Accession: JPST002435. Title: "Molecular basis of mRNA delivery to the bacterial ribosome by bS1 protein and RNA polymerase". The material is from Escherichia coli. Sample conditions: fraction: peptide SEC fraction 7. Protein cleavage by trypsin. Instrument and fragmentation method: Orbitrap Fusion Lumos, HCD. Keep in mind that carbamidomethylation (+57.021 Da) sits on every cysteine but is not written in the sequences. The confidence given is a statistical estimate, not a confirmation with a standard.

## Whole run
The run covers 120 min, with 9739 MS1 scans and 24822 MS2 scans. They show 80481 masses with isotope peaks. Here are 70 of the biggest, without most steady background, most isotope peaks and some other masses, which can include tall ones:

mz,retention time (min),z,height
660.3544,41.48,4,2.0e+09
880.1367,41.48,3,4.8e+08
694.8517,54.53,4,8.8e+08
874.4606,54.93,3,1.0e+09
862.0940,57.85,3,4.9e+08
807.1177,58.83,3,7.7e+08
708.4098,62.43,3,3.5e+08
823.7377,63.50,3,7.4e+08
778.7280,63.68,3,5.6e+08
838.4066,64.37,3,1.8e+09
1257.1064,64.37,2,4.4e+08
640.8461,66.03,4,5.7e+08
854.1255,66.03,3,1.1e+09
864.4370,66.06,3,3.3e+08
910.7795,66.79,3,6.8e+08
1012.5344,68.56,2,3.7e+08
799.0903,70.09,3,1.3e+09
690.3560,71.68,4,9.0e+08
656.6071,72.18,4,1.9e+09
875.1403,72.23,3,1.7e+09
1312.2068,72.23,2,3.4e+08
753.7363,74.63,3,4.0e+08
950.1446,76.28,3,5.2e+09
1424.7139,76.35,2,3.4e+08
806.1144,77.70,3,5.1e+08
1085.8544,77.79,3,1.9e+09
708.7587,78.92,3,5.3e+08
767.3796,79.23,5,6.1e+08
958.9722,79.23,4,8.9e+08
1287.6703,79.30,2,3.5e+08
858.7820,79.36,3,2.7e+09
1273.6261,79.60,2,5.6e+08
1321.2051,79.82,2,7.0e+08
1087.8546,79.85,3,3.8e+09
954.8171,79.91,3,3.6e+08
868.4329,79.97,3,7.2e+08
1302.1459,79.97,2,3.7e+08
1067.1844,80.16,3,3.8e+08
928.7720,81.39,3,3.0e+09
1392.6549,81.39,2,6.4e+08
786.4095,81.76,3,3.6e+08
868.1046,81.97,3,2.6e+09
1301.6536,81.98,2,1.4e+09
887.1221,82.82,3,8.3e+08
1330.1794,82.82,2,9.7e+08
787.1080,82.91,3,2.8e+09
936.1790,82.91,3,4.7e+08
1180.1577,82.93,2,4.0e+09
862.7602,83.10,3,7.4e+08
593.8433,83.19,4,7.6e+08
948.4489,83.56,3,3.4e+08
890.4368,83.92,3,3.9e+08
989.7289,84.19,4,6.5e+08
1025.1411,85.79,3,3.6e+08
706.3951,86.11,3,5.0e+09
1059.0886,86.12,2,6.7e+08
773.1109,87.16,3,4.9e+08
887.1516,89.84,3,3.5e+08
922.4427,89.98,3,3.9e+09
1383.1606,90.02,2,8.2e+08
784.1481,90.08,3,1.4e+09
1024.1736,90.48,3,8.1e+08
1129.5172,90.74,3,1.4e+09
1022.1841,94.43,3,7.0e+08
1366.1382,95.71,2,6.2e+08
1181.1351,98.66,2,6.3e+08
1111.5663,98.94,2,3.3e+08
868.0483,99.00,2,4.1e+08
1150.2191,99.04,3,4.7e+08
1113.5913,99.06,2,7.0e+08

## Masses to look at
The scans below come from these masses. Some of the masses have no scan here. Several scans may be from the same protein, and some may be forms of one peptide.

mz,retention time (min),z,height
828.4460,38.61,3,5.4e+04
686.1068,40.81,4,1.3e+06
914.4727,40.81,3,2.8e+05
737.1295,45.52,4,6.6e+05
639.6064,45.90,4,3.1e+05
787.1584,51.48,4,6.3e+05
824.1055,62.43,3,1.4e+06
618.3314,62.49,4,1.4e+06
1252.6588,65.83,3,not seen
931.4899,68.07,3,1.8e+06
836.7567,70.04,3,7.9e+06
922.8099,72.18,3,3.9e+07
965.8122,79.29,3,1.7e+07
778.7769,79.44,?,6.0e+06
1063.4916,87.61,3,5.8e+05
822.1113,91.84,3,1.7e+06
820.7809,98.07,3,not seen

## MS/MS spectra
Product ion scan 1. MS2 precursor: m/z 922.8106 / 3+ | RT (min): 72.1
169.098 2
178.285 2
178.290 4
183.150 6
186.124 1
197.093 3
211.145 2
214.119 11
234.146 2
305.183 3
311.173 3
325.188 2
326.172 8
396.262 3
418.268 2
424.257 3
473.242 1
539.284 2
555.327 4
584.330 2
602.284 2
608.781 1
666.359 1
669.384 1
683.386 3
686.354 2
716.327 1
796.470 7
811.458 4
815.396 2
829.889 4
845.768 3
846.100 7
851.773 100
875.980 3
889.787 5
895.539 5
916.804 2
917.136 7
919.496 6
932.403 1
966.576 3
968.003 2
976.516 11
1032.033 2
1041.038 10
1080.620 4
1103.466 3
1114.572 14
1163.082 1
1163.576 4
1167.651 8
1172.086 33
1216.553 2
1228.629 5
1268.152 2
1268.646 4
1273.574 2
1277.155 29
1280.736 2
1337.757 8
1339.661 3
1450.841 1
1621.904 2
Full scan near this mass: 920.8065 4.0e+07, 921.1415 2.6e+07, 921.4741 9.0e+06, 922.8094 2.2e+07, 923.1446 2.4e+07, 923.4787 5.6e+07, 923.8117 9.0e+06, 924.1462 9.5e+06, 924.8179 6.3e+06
Annotation: 183.150 (int(PI-CO)), 186.124 (a2), 197.093 (b2-NH3), 211.145 (int(PI)), 214.119 (b2), 234.146 (y2), 305.183 (y3), 311.173 (b3), 325.188 (int(NPI)), 326.172 (int(PID)), 396.262 (a4), 418.268 (y4), 424.257 (b4), 473.242 (int(PIDF)), 539.284 (b5), 555.327 (y5), 584.330 (y11++), 602.284 (int(PIDFE)), 666.359 (y6-NH3), 669.384 (y13++), 683.386 (y6), 686.354 (b6), 716.327 (int(PIDFEN)), 796.470 (y7), 811.458 (y16++), 815.396 (b7), 851.773 (y24+++), 875.980 (y17++), 889.787 (y25+++), 895.539 (y8), 916.804 (precursor-H2O+++), 917.136 (precursor-NH3+++), 919.496 (y18++), 966.576 (y9), 968.003 (y19-NH3++), 976.516 (y19++), 1032.033 (y20-H2O++), 1041.038 (y20++), 1080.620 (y10), 1114.572 (y21++), 1163.082 (y22-H2O++), 1163.576 (y22-NH3++), 1167.651 (y11), 1172.086 (y22++), 1228.629 (y23++), 1268.152 (y24-H2O++), 1268.646 (y24-NH3++), 1277.155 (y24++), 1280.736 (y12), 1337.757 (y13), 1450.841 (y14), 1621.904 (y16)
Leading candidate: VNPIDFENSEGNLGLSNAVLQHLASK (99%)

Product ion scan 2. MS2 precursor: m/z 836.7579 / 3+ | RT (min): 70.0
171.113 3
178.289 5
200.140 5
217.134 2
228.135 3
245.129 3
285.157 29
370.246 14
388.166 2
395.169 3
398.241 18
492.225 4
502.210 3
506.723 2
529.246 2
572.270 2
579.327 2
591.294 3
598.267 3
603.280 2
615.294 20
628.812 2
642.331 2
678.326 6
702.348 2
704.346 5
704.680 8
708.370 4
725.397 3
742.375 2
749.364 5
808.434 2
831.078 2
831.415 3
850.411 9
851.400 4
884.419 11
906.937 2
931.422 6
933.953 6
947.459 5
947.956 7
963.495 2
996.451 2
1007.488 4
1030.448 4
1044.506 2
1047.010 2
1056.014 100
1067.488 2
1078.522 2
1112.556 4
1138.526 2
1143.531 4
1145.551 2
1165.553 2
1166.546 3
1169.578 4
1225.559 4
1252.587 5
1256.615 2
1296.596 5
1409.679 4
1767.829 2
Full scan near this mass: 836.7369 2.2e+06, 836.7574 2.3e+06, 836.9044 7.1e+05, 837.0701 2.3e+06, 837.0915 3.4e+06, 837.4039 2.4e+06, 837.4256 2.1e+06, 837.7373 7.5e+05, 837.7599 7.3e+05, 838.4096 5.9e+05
Annotation: 171.113 (b2), 217.134 (int(PF-CO)), 245.129 (int(PF)), 285.157 (b3), 370.246 (a4), 398.241 (b4), 603.280 (int(PFVGSD)), 831.078 (precursor-NH3+++), 831.415 (precursor-NH3+++ M+1), 884.419 (y17++), 933.953 (y18++), 996.451 (y8), 1007.488 (y19++), 1047.010 (y20-H2O++), 1056.014 (y20++), 1067.488 (y9), 1112.556 (y21++), 1138.526 (y10), 1169.578 (y22++), 1225.559 (y11), 1296.596 (y12), 1409.679 (y13), 1767.829 (y17)
Leading candidate: VANLPFVGSDVLASAACMDKDVTK (99%)
Another precursor seems to contribute: NLCNIPCSALLSSDITASVNCAK [z=3] - 228.135 (b2), 388.166 (b3), 492.225 (y4), 502.210 (b4), 591.294 (y5), 615.294 (b5), 678.326 (y6), 749.364 (y7), 850.411 (y8), 963.495 (y9), 1030.448 (b9), 1078.522 (y10), 1143.531 (b10), 1165.553 (y11), 1252.587 (y12), 1256.615 (b11)

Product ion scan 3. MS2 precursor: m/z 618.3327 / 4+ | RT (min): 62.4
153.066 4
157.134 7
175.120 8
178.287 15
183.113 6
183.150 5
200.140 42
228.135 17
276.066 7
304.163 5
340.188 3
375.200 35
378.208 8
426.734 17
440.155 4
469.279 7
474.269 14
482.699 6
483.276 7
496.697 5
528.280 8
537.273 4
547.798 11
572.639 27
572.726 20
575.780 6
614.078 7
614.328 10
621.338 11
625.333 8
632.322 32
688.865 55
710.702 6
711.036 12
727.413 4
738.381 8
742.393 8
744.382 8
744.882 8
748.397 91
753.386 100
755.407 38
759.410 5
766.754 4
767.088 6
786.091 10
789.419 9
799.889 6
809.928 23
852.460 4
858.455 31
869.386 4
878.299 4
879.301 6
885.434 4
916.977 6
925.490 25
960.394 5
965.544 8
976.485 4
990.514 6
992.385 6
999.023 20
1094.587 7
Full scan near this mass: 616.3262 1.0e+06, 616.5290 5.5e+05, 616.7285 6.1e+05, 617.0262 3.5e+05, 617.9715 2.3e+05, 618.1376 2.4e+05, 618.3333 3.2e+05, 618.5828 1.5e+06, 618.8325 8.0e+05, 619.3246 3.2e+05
Annotation: 175.120 (y1), 200.140 (a2), 228.135 (b2), 304.163 (y2), 340.188 (int(EPL)), 375.200 (y3), 378.208 (b6++), 426.734 (b7++), 474.269 (y4), 483.276 (b8++), 528.280 (int(LREE)), 547.798 (b9++), 572.639 (y14+++), 575.780 (y9++), 614.078 (precursor-NH3++++), 614.328 (precursor-NH3++++ M+1), 621.338 (y5), 632.322 (y10++), 688.865 (y11++), 710.702 (y17+++), 711.036 (y17+++ M+1), 727.413 (a6), 738.381 (b6-NH3), 744.382 (y12-H2O++), 744.882 (y12-H2O++ M+1), 748.397 (y18+++), 753.386 (y12++), 755.407 (b6), 786.091 (y19+++), 809.928 (y13++), 852.460 (b7), 858.455 (y14++), 916.977 (b15-NH3++), 925.490 (b15++), 965.544 (b8), 990.514 (b16-NH3++), 999.023 (b16++), 1094.587 (b9)
Leading candidate: NLLREEPLEILREEDFVAER (99%)

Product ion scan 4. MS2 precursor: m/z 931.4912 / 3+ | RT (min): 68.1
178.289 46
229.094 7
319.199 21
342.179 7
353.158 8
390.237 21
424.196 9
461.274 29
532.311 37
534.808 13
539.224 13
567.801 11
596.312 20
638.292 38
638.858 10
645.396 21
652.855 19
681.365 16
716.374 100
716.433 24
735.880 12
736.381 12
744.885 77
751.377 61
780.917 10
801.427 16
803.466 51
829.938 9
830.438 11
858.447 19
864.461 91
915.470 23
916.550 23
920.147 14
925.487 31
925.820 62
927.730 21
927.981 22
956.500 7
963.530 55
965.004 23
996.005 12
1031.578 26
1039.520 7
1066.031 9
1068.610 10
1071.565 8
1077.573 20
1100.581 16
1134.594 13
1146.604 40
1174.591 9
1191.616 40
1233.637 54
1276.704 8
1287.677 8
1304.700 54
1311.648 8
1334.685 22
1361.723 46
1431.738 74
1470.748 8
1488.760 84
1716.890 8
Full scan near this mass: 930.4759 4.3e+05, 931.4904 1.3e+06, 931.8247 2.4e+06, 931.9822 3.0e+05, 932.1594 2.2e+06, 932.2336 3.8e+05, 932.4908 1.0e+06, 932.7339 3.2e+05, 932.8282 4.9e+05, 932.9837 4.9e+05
Annotation: 229.094 (int(NGG)), 319.199 (y3), 342.179 (int(NGGL)), 353.158 (b3), 390.237 (y4), 424.196 (b4), 461.274 (y5), 532.311 (y6), 539.224 (b5), 567.801 (b11++), 596.312 (b12++), 638.292 (b6), 645.396 (y7), 652.855 (b13++), 681.365 (b14++), 716.374 (y15++), 716.433 (y8), 735.880 (y16-H2O++), 736.381 (y16-H2O++ M+1), 744.885 (y16++), 751.377 (b7), 801.427 (y17++), 803.466 (y9), 829.938 (y18++), 830.438 (y18++ M+1), 858.447 (y19++), 864.461 (b8), 915.470 (y20++), 916.550 (y10), 925.487 (precursor-H2O+++), 925.820 (precursor-NH3+++), 963.530 (b9), 965.004 (y21++), 1031.578 (y11), 1066.031 (b22-NH3++), 1077.573 (b10), 1134.594 (b11), 1146.604 (y12), 1174.591 (b12-NH3), 1191.616 (b12), 1233.637 (y13), 1276.704 (a13), 1287.677 (b13-NH3), 1304.700 (b13), 1334.685 (y14), 1361.723 (b14), 1431.738 (y15), 1470.748 (y16-H2O), 1488.760 (y16)
Leading candidate: SQHADVLIVNGGLGPTSDDLSALAAATAK (99%)

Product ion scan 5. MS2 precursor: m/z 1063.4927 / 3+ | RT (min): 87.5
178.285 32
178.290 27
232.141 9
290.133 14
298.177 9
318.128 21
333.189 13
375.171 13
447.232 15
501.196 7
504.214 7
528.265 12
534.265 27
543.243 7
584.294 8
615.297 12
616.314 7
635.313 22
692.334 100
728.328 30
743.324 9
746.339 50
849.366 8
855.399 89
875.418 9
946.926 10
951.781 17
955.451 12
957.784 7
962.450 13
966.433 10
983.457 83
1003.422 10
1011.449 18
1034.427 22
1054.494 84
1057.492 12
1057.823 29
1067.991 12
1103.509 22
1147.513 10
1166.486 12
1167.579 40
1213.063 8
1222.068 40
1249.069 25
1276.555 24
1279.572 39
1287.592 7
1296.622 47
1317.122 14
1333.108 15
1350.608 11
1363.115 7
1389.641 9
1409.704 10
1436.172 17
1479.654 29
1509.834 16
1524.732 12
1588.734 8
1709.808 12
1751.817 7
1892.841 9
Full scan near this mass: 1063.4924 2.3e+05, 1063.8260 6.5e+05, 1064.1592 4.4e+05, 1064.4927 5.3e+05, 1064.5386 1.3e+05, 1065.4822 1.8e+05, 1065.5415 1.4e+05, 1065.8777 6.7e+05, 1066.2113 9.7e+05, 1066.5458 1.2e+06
Annotation: 232.141 (y2), 290.133 (a2), 298.177 (int(PLS)), 318.128 (b2), 333.189 (y3), 447.232 (y4), 528.265 (b4), 534.265 (y5), 584.294 (y11++), 615.297 (b5), 635.313 (y6), 692.334 (y7), 728.328 (b6-H2O), 746.339 (b6), 855.399 (y8), 955.451 (y18++), 957.784 (y26+++), 966.433 (y9-NH3), 983.457 (y9), 1003.422 (b8), 1054.494 (y10), 1057.492 (precursor-H2O+++), 1057.823 (precursor-NH3+++), 1166.486 (b9), 1167.579 (y11), 1213.063 (y22-H2O++), 1222.068 (y22++), 1279.572 (b10), 1287.592 (y23++), 1296.622 (y12), 1350.608 (b11), 1409.704 (y13), 1436.172 (y26++), 1479.654 (b12), 1524.732 (y14), 1709.808 (y16), 1892.841 (b16)
Leading candidate: MWPLSMPCYIAEGQDIELAQYGTSNTGR (99%)

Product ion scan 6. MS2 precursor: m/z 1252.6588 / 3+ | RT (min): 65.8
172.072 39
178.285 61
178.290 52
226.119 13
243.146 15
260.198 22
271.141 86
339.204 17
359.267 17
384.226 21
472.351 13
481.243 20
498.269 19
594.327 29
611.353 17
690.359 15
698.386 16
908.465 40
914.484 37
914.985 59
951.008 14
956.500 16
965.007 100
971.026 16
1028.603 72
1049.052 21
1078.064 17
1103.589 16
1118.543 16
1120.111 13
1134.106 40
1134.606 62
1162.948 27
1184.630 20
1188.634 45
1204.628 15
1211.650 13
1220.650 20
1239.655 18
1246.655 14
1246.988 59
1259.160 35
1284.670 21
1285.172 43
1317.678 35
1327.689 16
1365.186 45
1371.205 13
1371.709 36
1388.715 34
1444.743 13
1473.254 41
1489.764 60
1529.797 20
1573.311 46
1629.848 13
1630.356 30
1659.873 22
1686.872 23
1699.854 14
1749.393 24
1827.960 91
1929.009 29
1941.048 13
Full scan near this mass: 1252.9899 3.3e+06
Annotation: 172.072 (b2), 226.119 (int(PAG)), 243.146 (a3), 260.198 (y2), 271.141 (b3), 339.204 (int(QLP)), 359.267 (y3), 384.226 (b4), 472.351 (y4), 481.243 (b5-NH3), 498.269 (b5), 594.327 (b6-NH3), 611.353 (b6), 690.359 (int(PVDHQL)), 698.386 (b7), 908.465 (b17++), 914.484 (y17++), 914.985 (y17++ M+1), 956.500 (b18-NH3++), 965.007 (b18++), 971.026 (y18++), 1028.603 (y9), 1049.052 (b20++), 1103.589 (y20++), 1134.106 (b22++), 1134.606 (b22++ M+1), 1184.630 (b23++), 1188.634 (y10), 1239.655 (b12), 1246.655 (precursor-H2O+++), 1246.988 (precursor-NH3+++), 1259.160 (y23++), 1284.670 (b25++), 1285.172 (b25++ M+1), 1317.678 (y11), 1327.689 (y24++), 1371.205 (y25++), 1371.709 (y25++ M+1), 1388.715 (y12), 1444.743 (y26++), 1473.254 (y27++), 1489.764 (y13), 1529.797 (y28++), 1573.311 (y29++), 1629.848 (y30++), 1630.356 (y30++ M+1), 1659.873 (y15), 1686.872 (y31++), 1827.960 (y17), 1929.009 (b18), 1941.048 (y18)
Leading candidate: GNVINLSLGFSHPVDHQLPAGITAECPTQTEIVLK (99%)

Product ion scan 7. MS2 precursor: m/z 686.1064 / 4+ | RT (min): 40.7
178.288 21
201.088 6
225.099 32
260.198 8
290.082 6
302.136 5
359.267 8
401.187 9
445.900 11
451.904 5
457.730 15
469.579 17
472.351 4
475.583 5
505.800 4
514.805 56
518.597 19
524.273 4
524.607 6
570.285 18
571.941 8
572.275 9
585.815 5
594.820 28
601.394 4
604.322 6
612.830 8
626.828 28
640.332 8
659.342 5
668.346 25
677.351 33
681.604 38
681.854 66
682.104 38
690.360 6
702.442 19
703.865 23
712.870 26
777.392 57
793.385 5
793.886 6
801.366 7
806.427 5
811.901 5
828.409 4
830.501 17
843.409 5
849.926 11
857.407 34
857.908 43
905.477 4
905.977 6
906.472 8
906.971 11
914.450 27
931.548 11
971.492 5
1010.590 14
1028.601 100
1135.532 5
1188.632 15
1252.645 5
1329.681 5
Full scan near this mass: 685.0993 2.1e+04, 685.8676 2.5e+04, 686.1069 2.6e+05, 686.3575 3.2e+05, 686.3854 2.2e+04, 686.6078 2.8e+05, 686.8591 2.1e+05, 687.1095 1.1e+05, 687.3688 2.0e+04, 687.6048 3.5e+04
Relative to scan 6, the neutral mass is about 1014.56 Da lighter. Recurring here: that scan's y2, y3, y4, y9 and y10. Moved by the same mass, divided by the ion's charge: scan 6's b12 to 225.099 (b2 here), b17++ to 401.187 (b7++ here), b18 to 914.450 (b8 here), b18++ to 457.730 (b8++ here), b22++ to 626.828 (b12++ here).
Annotation: 201.088 (int(AE)), 225.099 (b2), 260.198 (y2), 290.082 (int(EC)), 302.136 (int(TAE)), 359.267 (y3), 401.187 (b7++), 451.904 (b13+++), 457.730 (b8++), 472.351 (y4), 475.583 (b14+++), 505.800 (y9-H2O++), 514.805 (y9++), 518.597 (b15+++), 570.285 (b11++), 571.941 (b16+++), 572.275 (b16+++ M+1), 585.815 (y10-H2O++), 594.820 (y10++), 601.394 (y5), 626.828 (b12++), 659.342 (y11++), 668.346 (b13-H2O++), 677.351 (b13++), 681.604 (precursor-H2O++++), 681.854 (precursor-NH3++++), 682.104 (precursor-NH3++++ M+1), 690.360 (int(PVDHQL)), 702.442 (y6), 703.865 (b14-H2O++), 712.870 (b14++), 777.392 (b15++), 801.366 (b7), 830.501 (y7), 857.407 (b16++), 857.908 (b16++ M+1), 905.477 (y17-H2O++), 905.977 (y17-NH3++), 906.472 (y17-NH3++ M+1), 906.971 (y17-NH3++ M+2), 914.450 (b8), 931.548 (y8), 1010.590 (y9-H2O), 1028.601 (y9), 1135.532 (b21++), 1188.632 (y10), 1252.645 (b12)
Leading candidate: SHPVDHQLPAGITAECPTQTEIVLK (99%)

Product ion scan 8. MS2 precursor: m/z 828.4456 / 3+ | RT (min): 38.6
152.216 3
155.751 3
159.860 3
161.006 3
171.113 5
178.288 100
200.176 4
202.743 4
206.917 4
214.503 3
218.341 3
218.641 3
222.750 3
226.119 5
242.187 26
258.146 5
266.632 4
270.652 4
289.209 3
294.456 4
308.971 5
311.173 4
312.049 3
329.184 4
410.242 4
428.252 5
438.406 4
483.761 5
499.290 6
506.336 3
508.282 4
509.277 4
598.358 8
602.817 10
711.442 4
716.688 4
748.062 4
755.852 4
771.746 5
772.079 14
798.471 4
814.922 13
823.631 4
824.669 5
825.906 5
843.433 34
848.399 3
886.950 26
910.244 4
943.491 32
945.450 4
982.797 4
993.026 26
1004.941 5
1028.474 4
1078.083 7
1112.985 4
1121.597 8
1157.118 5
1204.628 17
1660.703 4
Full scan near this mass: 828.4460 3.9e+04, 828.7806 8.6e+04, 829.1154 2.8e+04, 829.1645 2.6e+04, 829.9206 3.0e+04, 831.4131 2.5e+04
Annotation: none made
Leading candidate: no reliable match

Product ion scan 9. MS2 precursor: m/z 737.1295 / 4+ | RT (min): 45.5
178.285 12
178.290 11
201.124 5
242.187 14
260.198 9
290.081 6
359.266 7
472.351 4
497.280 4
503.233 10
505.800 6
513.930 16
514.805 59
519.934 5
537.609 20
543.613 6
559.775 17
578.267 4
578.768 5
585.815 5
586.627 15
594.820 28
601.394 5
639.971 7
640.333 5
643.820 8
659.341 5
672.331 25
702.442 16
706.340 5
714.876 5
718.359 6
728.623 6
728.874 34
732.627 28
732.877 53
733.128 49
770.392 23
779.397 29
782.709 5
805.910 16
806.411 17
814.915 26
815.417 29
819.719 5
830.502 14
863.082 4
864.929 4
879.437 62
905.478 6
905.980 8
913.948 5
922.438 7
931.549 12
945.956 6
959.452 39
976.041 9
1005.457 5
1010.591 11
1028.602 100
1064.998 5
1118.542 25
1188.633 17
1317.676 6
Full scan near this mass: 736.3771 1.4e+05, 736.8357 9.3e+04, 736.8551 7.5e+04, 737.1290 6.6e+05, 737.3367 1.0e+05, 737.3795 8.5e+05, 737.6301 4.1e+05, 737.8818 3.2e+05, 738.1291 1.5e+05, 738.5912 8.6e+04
Compared with scan 7, this peptide measures about 204.09 Da heavier. Shared peaks include that scan's y6, y7, y8, y9, y9++, y10, y10++ and y11++. Moved by the same mass, divided by the ion's charge: that scan's b7 to 1005.457 (b9 here), b7++ to 503.233 (b9++ here), b8 to 1118.542 (b10 here), b8++ to 559.775 (b10++ here), b11++ to 672.331 (b13++ here).
Annotation: 242.187 (y2-H2O), 260.198 (y2), 290.081 (int(EC)), 359.266 (y3), 472.351 (y4), 503.233 (b9++), 505.800 (y9-H2O++), 514.805 (y9++), 519.934 (b15+++), 543.613 (b16+++), 559.775 (b10++), 585.815 (y10-H2O++), 586.627 (b17+++), 594.820 (y10++), 601.394 (y5), 639.971 (b18+++), 643.820 (b12++), 659.341 (y11++), 672.331 (b13++), 702.442 (y6), 728.874 (b14++), 732.627 (precursor-H2O++++), 732.877 (precursor-NH3++++), 733.128 (precursor-NH3++++ M+1), 770.392 (b15-H2O++), 779.397 (b15++), 805.910 (b16-H2O++), 806.411 (b16-H2O++ M+1), 814.915 (b16++), 815.417 (b16++ M+1), 830.502 (y7), 863.082 (b24+++), 879.437 (b17++), 905.478 (y17-H2O++), 905.980 (y17-H2O++ M+1), 931.549 (y8), 959.452 (b18++), 1005.457 (b9), 1010.591 (y9-H2O), 1028.602 (y9), 1118.542 (b10), 1188.633 (y10), 1317.676 (y11)
Leading candidate: GFSHPVDHQLPAGITAECPTQTEIVLK (99%)

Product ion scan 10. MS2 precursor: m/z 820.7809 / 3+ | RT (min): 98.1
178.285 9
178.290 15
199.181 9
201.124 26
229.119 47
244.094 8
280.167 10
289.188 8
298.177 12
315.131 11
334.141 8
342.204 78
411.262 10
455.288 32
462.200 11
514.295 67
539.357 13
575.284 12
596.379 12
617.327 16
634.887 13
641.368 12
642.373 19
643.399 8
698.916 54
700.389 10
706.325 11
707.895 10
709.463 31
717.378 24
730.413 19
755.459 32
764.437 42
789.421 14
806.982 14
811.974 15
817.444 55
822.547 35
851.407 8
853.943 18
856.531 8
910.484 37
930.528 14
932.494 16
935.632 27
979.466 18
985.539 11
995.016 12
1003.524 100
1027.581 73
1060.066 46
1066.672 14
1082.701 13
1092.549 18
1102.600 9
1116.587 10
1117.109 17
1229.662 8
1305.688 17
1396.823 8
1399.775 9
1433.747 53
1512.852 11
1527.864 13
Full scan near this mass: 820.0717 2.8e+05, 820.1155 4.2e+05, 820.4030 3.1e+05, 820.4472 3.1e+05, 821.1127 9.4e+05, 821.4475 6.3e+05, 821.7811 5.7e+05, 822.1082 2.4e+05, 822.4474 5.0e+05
Annotation: 201.124 (a2), 229.119 (b2), 244.094 (int(DQ)), 280.167 (int(PLS-H2O)), 289.188 (y3), 298.177 (int(PLS)), 342.204 (b3), 411.262 (int(PLSL)), 455.288 (b4), 514.295 (y10++), 617.327 (y6), 641.368 (b5), 717.378 (b12++), 730.413 (y7), 789.421 (y15++), 817.444 (y8), 853.943 (y16++), 910.484 (y17++), 930.528 (y9), 995.016 (y18-NH3++), 1003.524 (y18++), 1027.581 (y10), 1060.066 (y19++), 1305.688 (b11), 1433.747 (b12)
Leading candidate: DLLIWLEGHLDQPLSLDNVAAK (99%)

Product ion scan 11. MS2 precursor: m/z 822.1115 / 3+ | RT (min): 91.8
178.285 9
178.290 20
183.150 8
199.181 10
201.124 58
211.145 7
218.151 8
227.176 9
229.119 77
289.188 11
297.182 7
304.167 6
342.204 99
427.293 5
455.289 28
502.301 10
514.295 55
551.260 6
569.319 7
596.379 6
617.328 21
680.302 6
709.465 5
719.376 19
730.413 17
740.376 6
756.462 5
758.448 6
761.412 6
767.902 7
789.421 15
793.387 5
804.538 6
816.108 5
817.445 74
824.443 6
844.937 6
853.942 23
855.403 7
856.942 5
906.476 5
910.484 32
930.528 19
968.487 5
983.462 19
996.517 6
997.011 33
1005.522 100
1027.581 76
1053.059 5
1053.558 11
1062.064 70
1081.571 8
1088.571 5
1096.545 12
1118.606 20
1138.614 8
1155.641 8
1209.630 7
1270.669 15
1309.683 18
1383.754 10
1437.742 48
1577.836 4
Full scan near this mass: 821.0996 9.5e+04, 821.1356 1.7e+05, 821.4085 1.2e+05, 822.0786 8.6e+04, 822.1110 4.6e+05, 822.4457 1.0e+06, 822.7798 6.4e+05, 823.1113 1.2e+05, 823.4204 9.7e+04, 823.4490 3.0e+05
Relative to scan 10, this peptide measures about 3.99 Da heavier. Recurring here: that scan's y7, y8, y9, y10, y10++, y15++, y16++ and y17++. Moved by the same mass, divided by the ion's charge: that scan's b11 to 1309.683, b12 to 1437.742, b12++ to 719.376, y18++ to 1005.522, y19++ to 1062.064.
Annotation: 183.150 (int(PL-CO)), 199.181 (int(LL-CO)), 201.124 (a2), 211.145 (int(PL)), 218.151 (y2), 227.176 (int(LL)), 229.119 (b2), 289.188 (y3), 304.167 (int(IW(kyn))), 342.204 (b3), 427.293 (a4), 455.289 (b4), 502.301 (y5), 514.295 (y10++), 569.319 (y11-H2O++), 617.328 (y6), 719.376 (b12++), 730.413 (y7), 758.448 (b6), 767.902 (b13++), 789.421 (y15++), 816.108 (precursor-H2O+++), 817.445 (y8), 824.443 (b14++), 844.937 (y16-H2O++), 853.942 (y16++), 910.484 (y17++), 930.528 (y9), 996.517 (y18-H2O++), 997.011 (y18-NH3++), 1005.522 (y18++), 1027.581 (y10), 1053.059 (y19-H2O++), 1053.558 (y19-NH3++), 1062.064 (y19++), 1081.571 (b9), 1088.571 (b19++), 1118.606 (y20++), 1138.614 (y11-NH3), 1155.641 (y11), 1270.669 (y12), 1309.683 (b11), 1383.754 (y13), 1437.742 (b12), 1577.836 (y15)
Leading candidate: DLLIW(kyn)LEGHLDQPLSLDNVAAK (90%)

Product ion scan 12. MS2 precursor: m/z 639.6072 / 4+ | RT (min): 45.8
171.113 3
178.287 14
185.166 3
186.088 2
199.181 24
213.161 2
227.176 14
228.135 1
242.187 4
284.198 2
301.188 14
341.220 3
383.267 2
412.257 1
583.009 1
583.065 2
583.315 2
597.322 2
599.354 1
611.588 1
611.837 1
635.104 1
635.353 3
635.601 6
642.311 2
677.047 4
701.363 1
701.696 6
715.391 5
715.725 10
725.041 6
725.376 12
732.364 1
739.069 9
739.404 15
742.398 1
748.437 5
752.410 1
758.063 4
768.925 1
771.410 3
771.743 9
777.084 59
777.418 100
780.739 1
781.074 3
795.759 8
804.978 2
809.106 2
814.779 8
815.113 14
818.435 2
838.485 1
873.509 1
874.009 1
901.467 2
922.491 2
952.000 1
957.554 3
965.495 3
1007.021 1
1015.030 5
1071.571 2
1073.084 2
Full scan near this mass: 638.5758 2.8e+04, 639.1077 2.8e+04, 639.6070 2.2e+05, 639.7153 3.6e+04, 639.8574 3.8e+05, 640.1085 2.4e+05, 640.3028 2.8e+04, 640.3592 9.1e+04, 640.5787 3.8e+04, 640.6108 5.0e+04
Annotation: 199.181 (a2), 227.176 (b2), 301.188 (y3), 341.220 (b3), 412.257 (b4), 583.065 (y23++++), 583.315 (y23++++ M+1), 599.354 (y6), 635.104 (precursor-H2O++++), 635.353 (precursor-NH3++++), 635.601 (precursor-NH3++++ M+1), 642.311 (b6), 677.047 (y20+++), 715.391 (y21+++), 715.725 (y21+++ M+1), 739.069 (y22+++), 739.404 (y22+++ M+1), 748.437 (y15++), 752.410 (b22+++), 777.084 (y23+++), 777.418 (y23+++ M+1), 804.978 (y16++), 814.779 (y24+++), 815.113 (y24+++ M+1), 873.509 (y17++), 874.009 (y17++ M+1), 922.491 (b18++), 957.554 (y19++)
Leading candidate: LLNADDPAHIALRPSATSLAQVPGK (99%)

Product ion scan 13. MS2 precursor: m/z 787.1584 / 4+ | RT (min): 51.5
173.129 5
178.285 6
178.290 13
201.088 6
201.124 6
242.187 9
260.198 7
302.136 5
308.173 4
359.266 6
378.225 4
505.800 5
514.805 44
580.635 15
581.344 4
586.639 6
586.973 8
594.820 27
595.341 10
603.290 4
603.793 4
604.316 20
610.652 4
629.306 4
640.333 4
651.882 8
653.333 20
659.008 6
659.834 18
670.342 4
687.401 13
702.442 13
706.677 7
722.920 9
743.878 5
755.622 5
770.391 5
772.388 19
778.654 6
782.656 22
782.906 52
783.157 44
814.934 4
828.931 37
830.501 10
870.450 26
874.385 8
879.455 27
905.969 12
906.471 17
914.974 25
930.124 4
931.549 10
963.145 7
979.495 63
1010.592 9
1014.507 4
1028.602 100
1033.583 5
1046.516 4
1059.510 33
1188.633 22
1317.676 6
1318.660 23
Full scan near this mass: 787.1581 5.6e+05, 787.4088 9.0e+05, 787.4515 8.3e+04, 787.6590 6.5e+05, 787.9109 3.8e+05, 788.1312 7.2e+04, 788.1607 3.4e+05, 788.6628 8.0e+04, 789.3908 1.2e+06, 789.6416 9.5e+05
Relative to scan 9, the neutral mass is about 200.12 Da heavier. The peaks in common include that scan's y6, y7, y8, y9, y9++, y10, y10++ and y11. Moved by the same mass, divided by the ion's charge: that scan's b9++ to 603.290 (b11++ here), b10 to 1318.660 (b12 here), b10++ to 659.834 (b12++ here), b12++ to 743.878 (b14++ here), b13++ to 772.388 (b15++ here).
Annotation: 173.129 (a2), 201.088 (int(AE)), 201.124 (b2), 242.187 (y2-H2O), 260.198 (y2), 302.136 (int(TAE)), 359.266 (y3), 505.800 (y9-H2O++), 514.805 (y9++), 586.639 (b17+++), 586.973 (b17+++ M+1), 594.820 (y10++), 603.290 (b11++), 603.793 (b11++ M+1), 629.306 (b6), 653.333 (b19+++), 659.834 (b12++), 670.342 (int(PTQTEI)), 702.442 (y6), 706.677 (b20+++), 743.878 (b14++), 772.388 (b15++), 782.656 (precursor-H2O++++), 782.906 (precursor-NH3++++), 783.157 (precursor-NH3++++ M+1), 828.931 (b16++), 830.501 (y7), 870.450 (b17-H2O++), 879.455 (b17++), 905.969 (b18-H2O++), 906.471 (b18-H2O++ M+1), 914.974 (b18++), 931.549 (y8), 979.495 (b19++), 1010.592 (y9-H2O), 1028.602 (y9), 1059.510 (b20++), 1188.633 (y10), 1317.676 (y11), 1318.660 (b12)
Leading candidate: SLGFSHPVDHQLPAGITAECPTQTEIVLK (99%)

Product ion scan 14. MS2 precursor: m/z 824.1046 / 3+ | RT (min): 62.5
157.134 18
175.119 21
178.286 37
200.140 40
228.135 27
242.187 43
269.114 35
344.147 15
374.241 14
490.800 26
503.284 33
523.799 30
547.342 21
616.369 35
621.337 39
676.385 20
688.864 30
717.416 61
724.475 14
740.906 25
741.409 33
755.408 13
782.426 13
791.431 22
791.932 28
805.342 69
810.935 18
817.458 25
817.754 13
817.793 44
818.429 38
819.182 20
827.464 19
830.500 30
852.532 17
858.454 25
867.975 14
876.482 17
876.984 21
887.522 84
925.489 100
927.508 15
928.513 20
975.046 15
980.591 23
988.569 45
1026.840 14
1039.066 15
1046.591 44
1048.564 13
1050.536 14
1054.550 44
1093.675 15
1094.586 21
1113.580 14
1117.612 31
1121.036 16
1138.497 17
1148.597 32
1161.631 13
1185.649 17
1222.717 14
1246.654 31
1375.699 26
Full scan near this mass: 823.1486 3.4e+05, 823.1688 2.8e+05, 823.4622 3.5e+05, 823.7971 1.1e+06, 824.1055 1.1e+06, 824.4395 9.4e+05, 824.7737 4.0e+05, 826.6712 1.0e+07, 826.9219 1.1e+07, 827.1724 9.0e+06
Same neutral mass as scan 3, in a different charge state and at about the same time. Recurring here: that scan's b2, b6, b9, b15++, y1, y5, y11++ and y14++.
Annotation: 175.119 (y1), 200.140 (a2), 228.135 (b2), 621.337 (y5), 688.864 (y11++), 755.408 (b6), 818.429 (precursor-NH3+++), 858.454 (y14++), 867.975 (b14++), 925.489 (b15++), 1048.564 (b17++), 1094.586 (b9), 1113.580 (y18-NH3++), 1148.597 (b19++)
Leading candidate: NLLREEPLEILREEDFVAER (90%)

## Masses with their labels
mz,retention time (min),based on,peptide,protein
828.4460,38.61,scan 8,no label,-
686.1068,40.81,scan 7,SHPVDHQLPAGITAECPTQTEIVLK,rplF
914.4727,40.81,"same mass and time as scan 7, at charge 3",SHPVDHQLPAGITAECPTQTEIVLK,rplF
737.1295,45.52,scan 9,GFSHPVDHQLPAGITAECPTQTEIVLK,rplF
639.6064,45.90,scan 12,LLNADDPAHIALRPSATSLAQVPGK,ddlA
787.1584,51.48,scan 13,SLGFSHPVDHQLPAGITAECPTQTEIVLK,rplF
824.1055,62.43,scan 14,NLLREEPLEILREEDFVAER,gshA
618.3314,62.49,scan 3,NLLREEPLEILREEDFVAER,gshA
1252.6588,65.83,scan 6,GNVINLSLGFSHPVDHQLPAGITAECPTQTEIVLK,rplF
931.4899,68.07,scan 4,SQHADVLIVNGGLGPTSDDLSALAAATAK,yfaY
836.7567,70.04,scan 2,VANLPFVGSDVLASAACMDKDVTK,ddlA
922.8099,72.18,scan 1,VNPIDFENSEGNLGLSNAVLQHLASK,purB
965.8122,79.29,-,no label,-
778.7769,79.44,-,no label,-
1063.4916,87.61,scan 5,MWPLSMPCYIAEGQDIELAQYGTSNTGR,gshA
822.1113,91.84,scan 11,DLLIW(kyn)LEGHLDQPLSLDNVAAK,rob
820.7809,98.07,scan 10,DLLIWLEGHLDQPLSLDNVAAK,rob

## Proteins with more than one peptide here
- Scans 2 and 12: 2 peptides of D-alanine--D-alanine ligase A (ddlA, P0A6J9). These scans cover residues 58-82 and 122-145 of its 364 residues.
- Scans 3, 5 and 14: 2 peptides of Glutamate--cysteine ligase (gshA, Q8X900). These scans cover residues 99-126 and 473-492 of its 518 residues.
- Scans 6, 7, 9 and 13: 4 peptides of Large ribosomal subunit protein uL6 (rplF, P0AG57). These scans cover residues 100-134 of its 177 residues.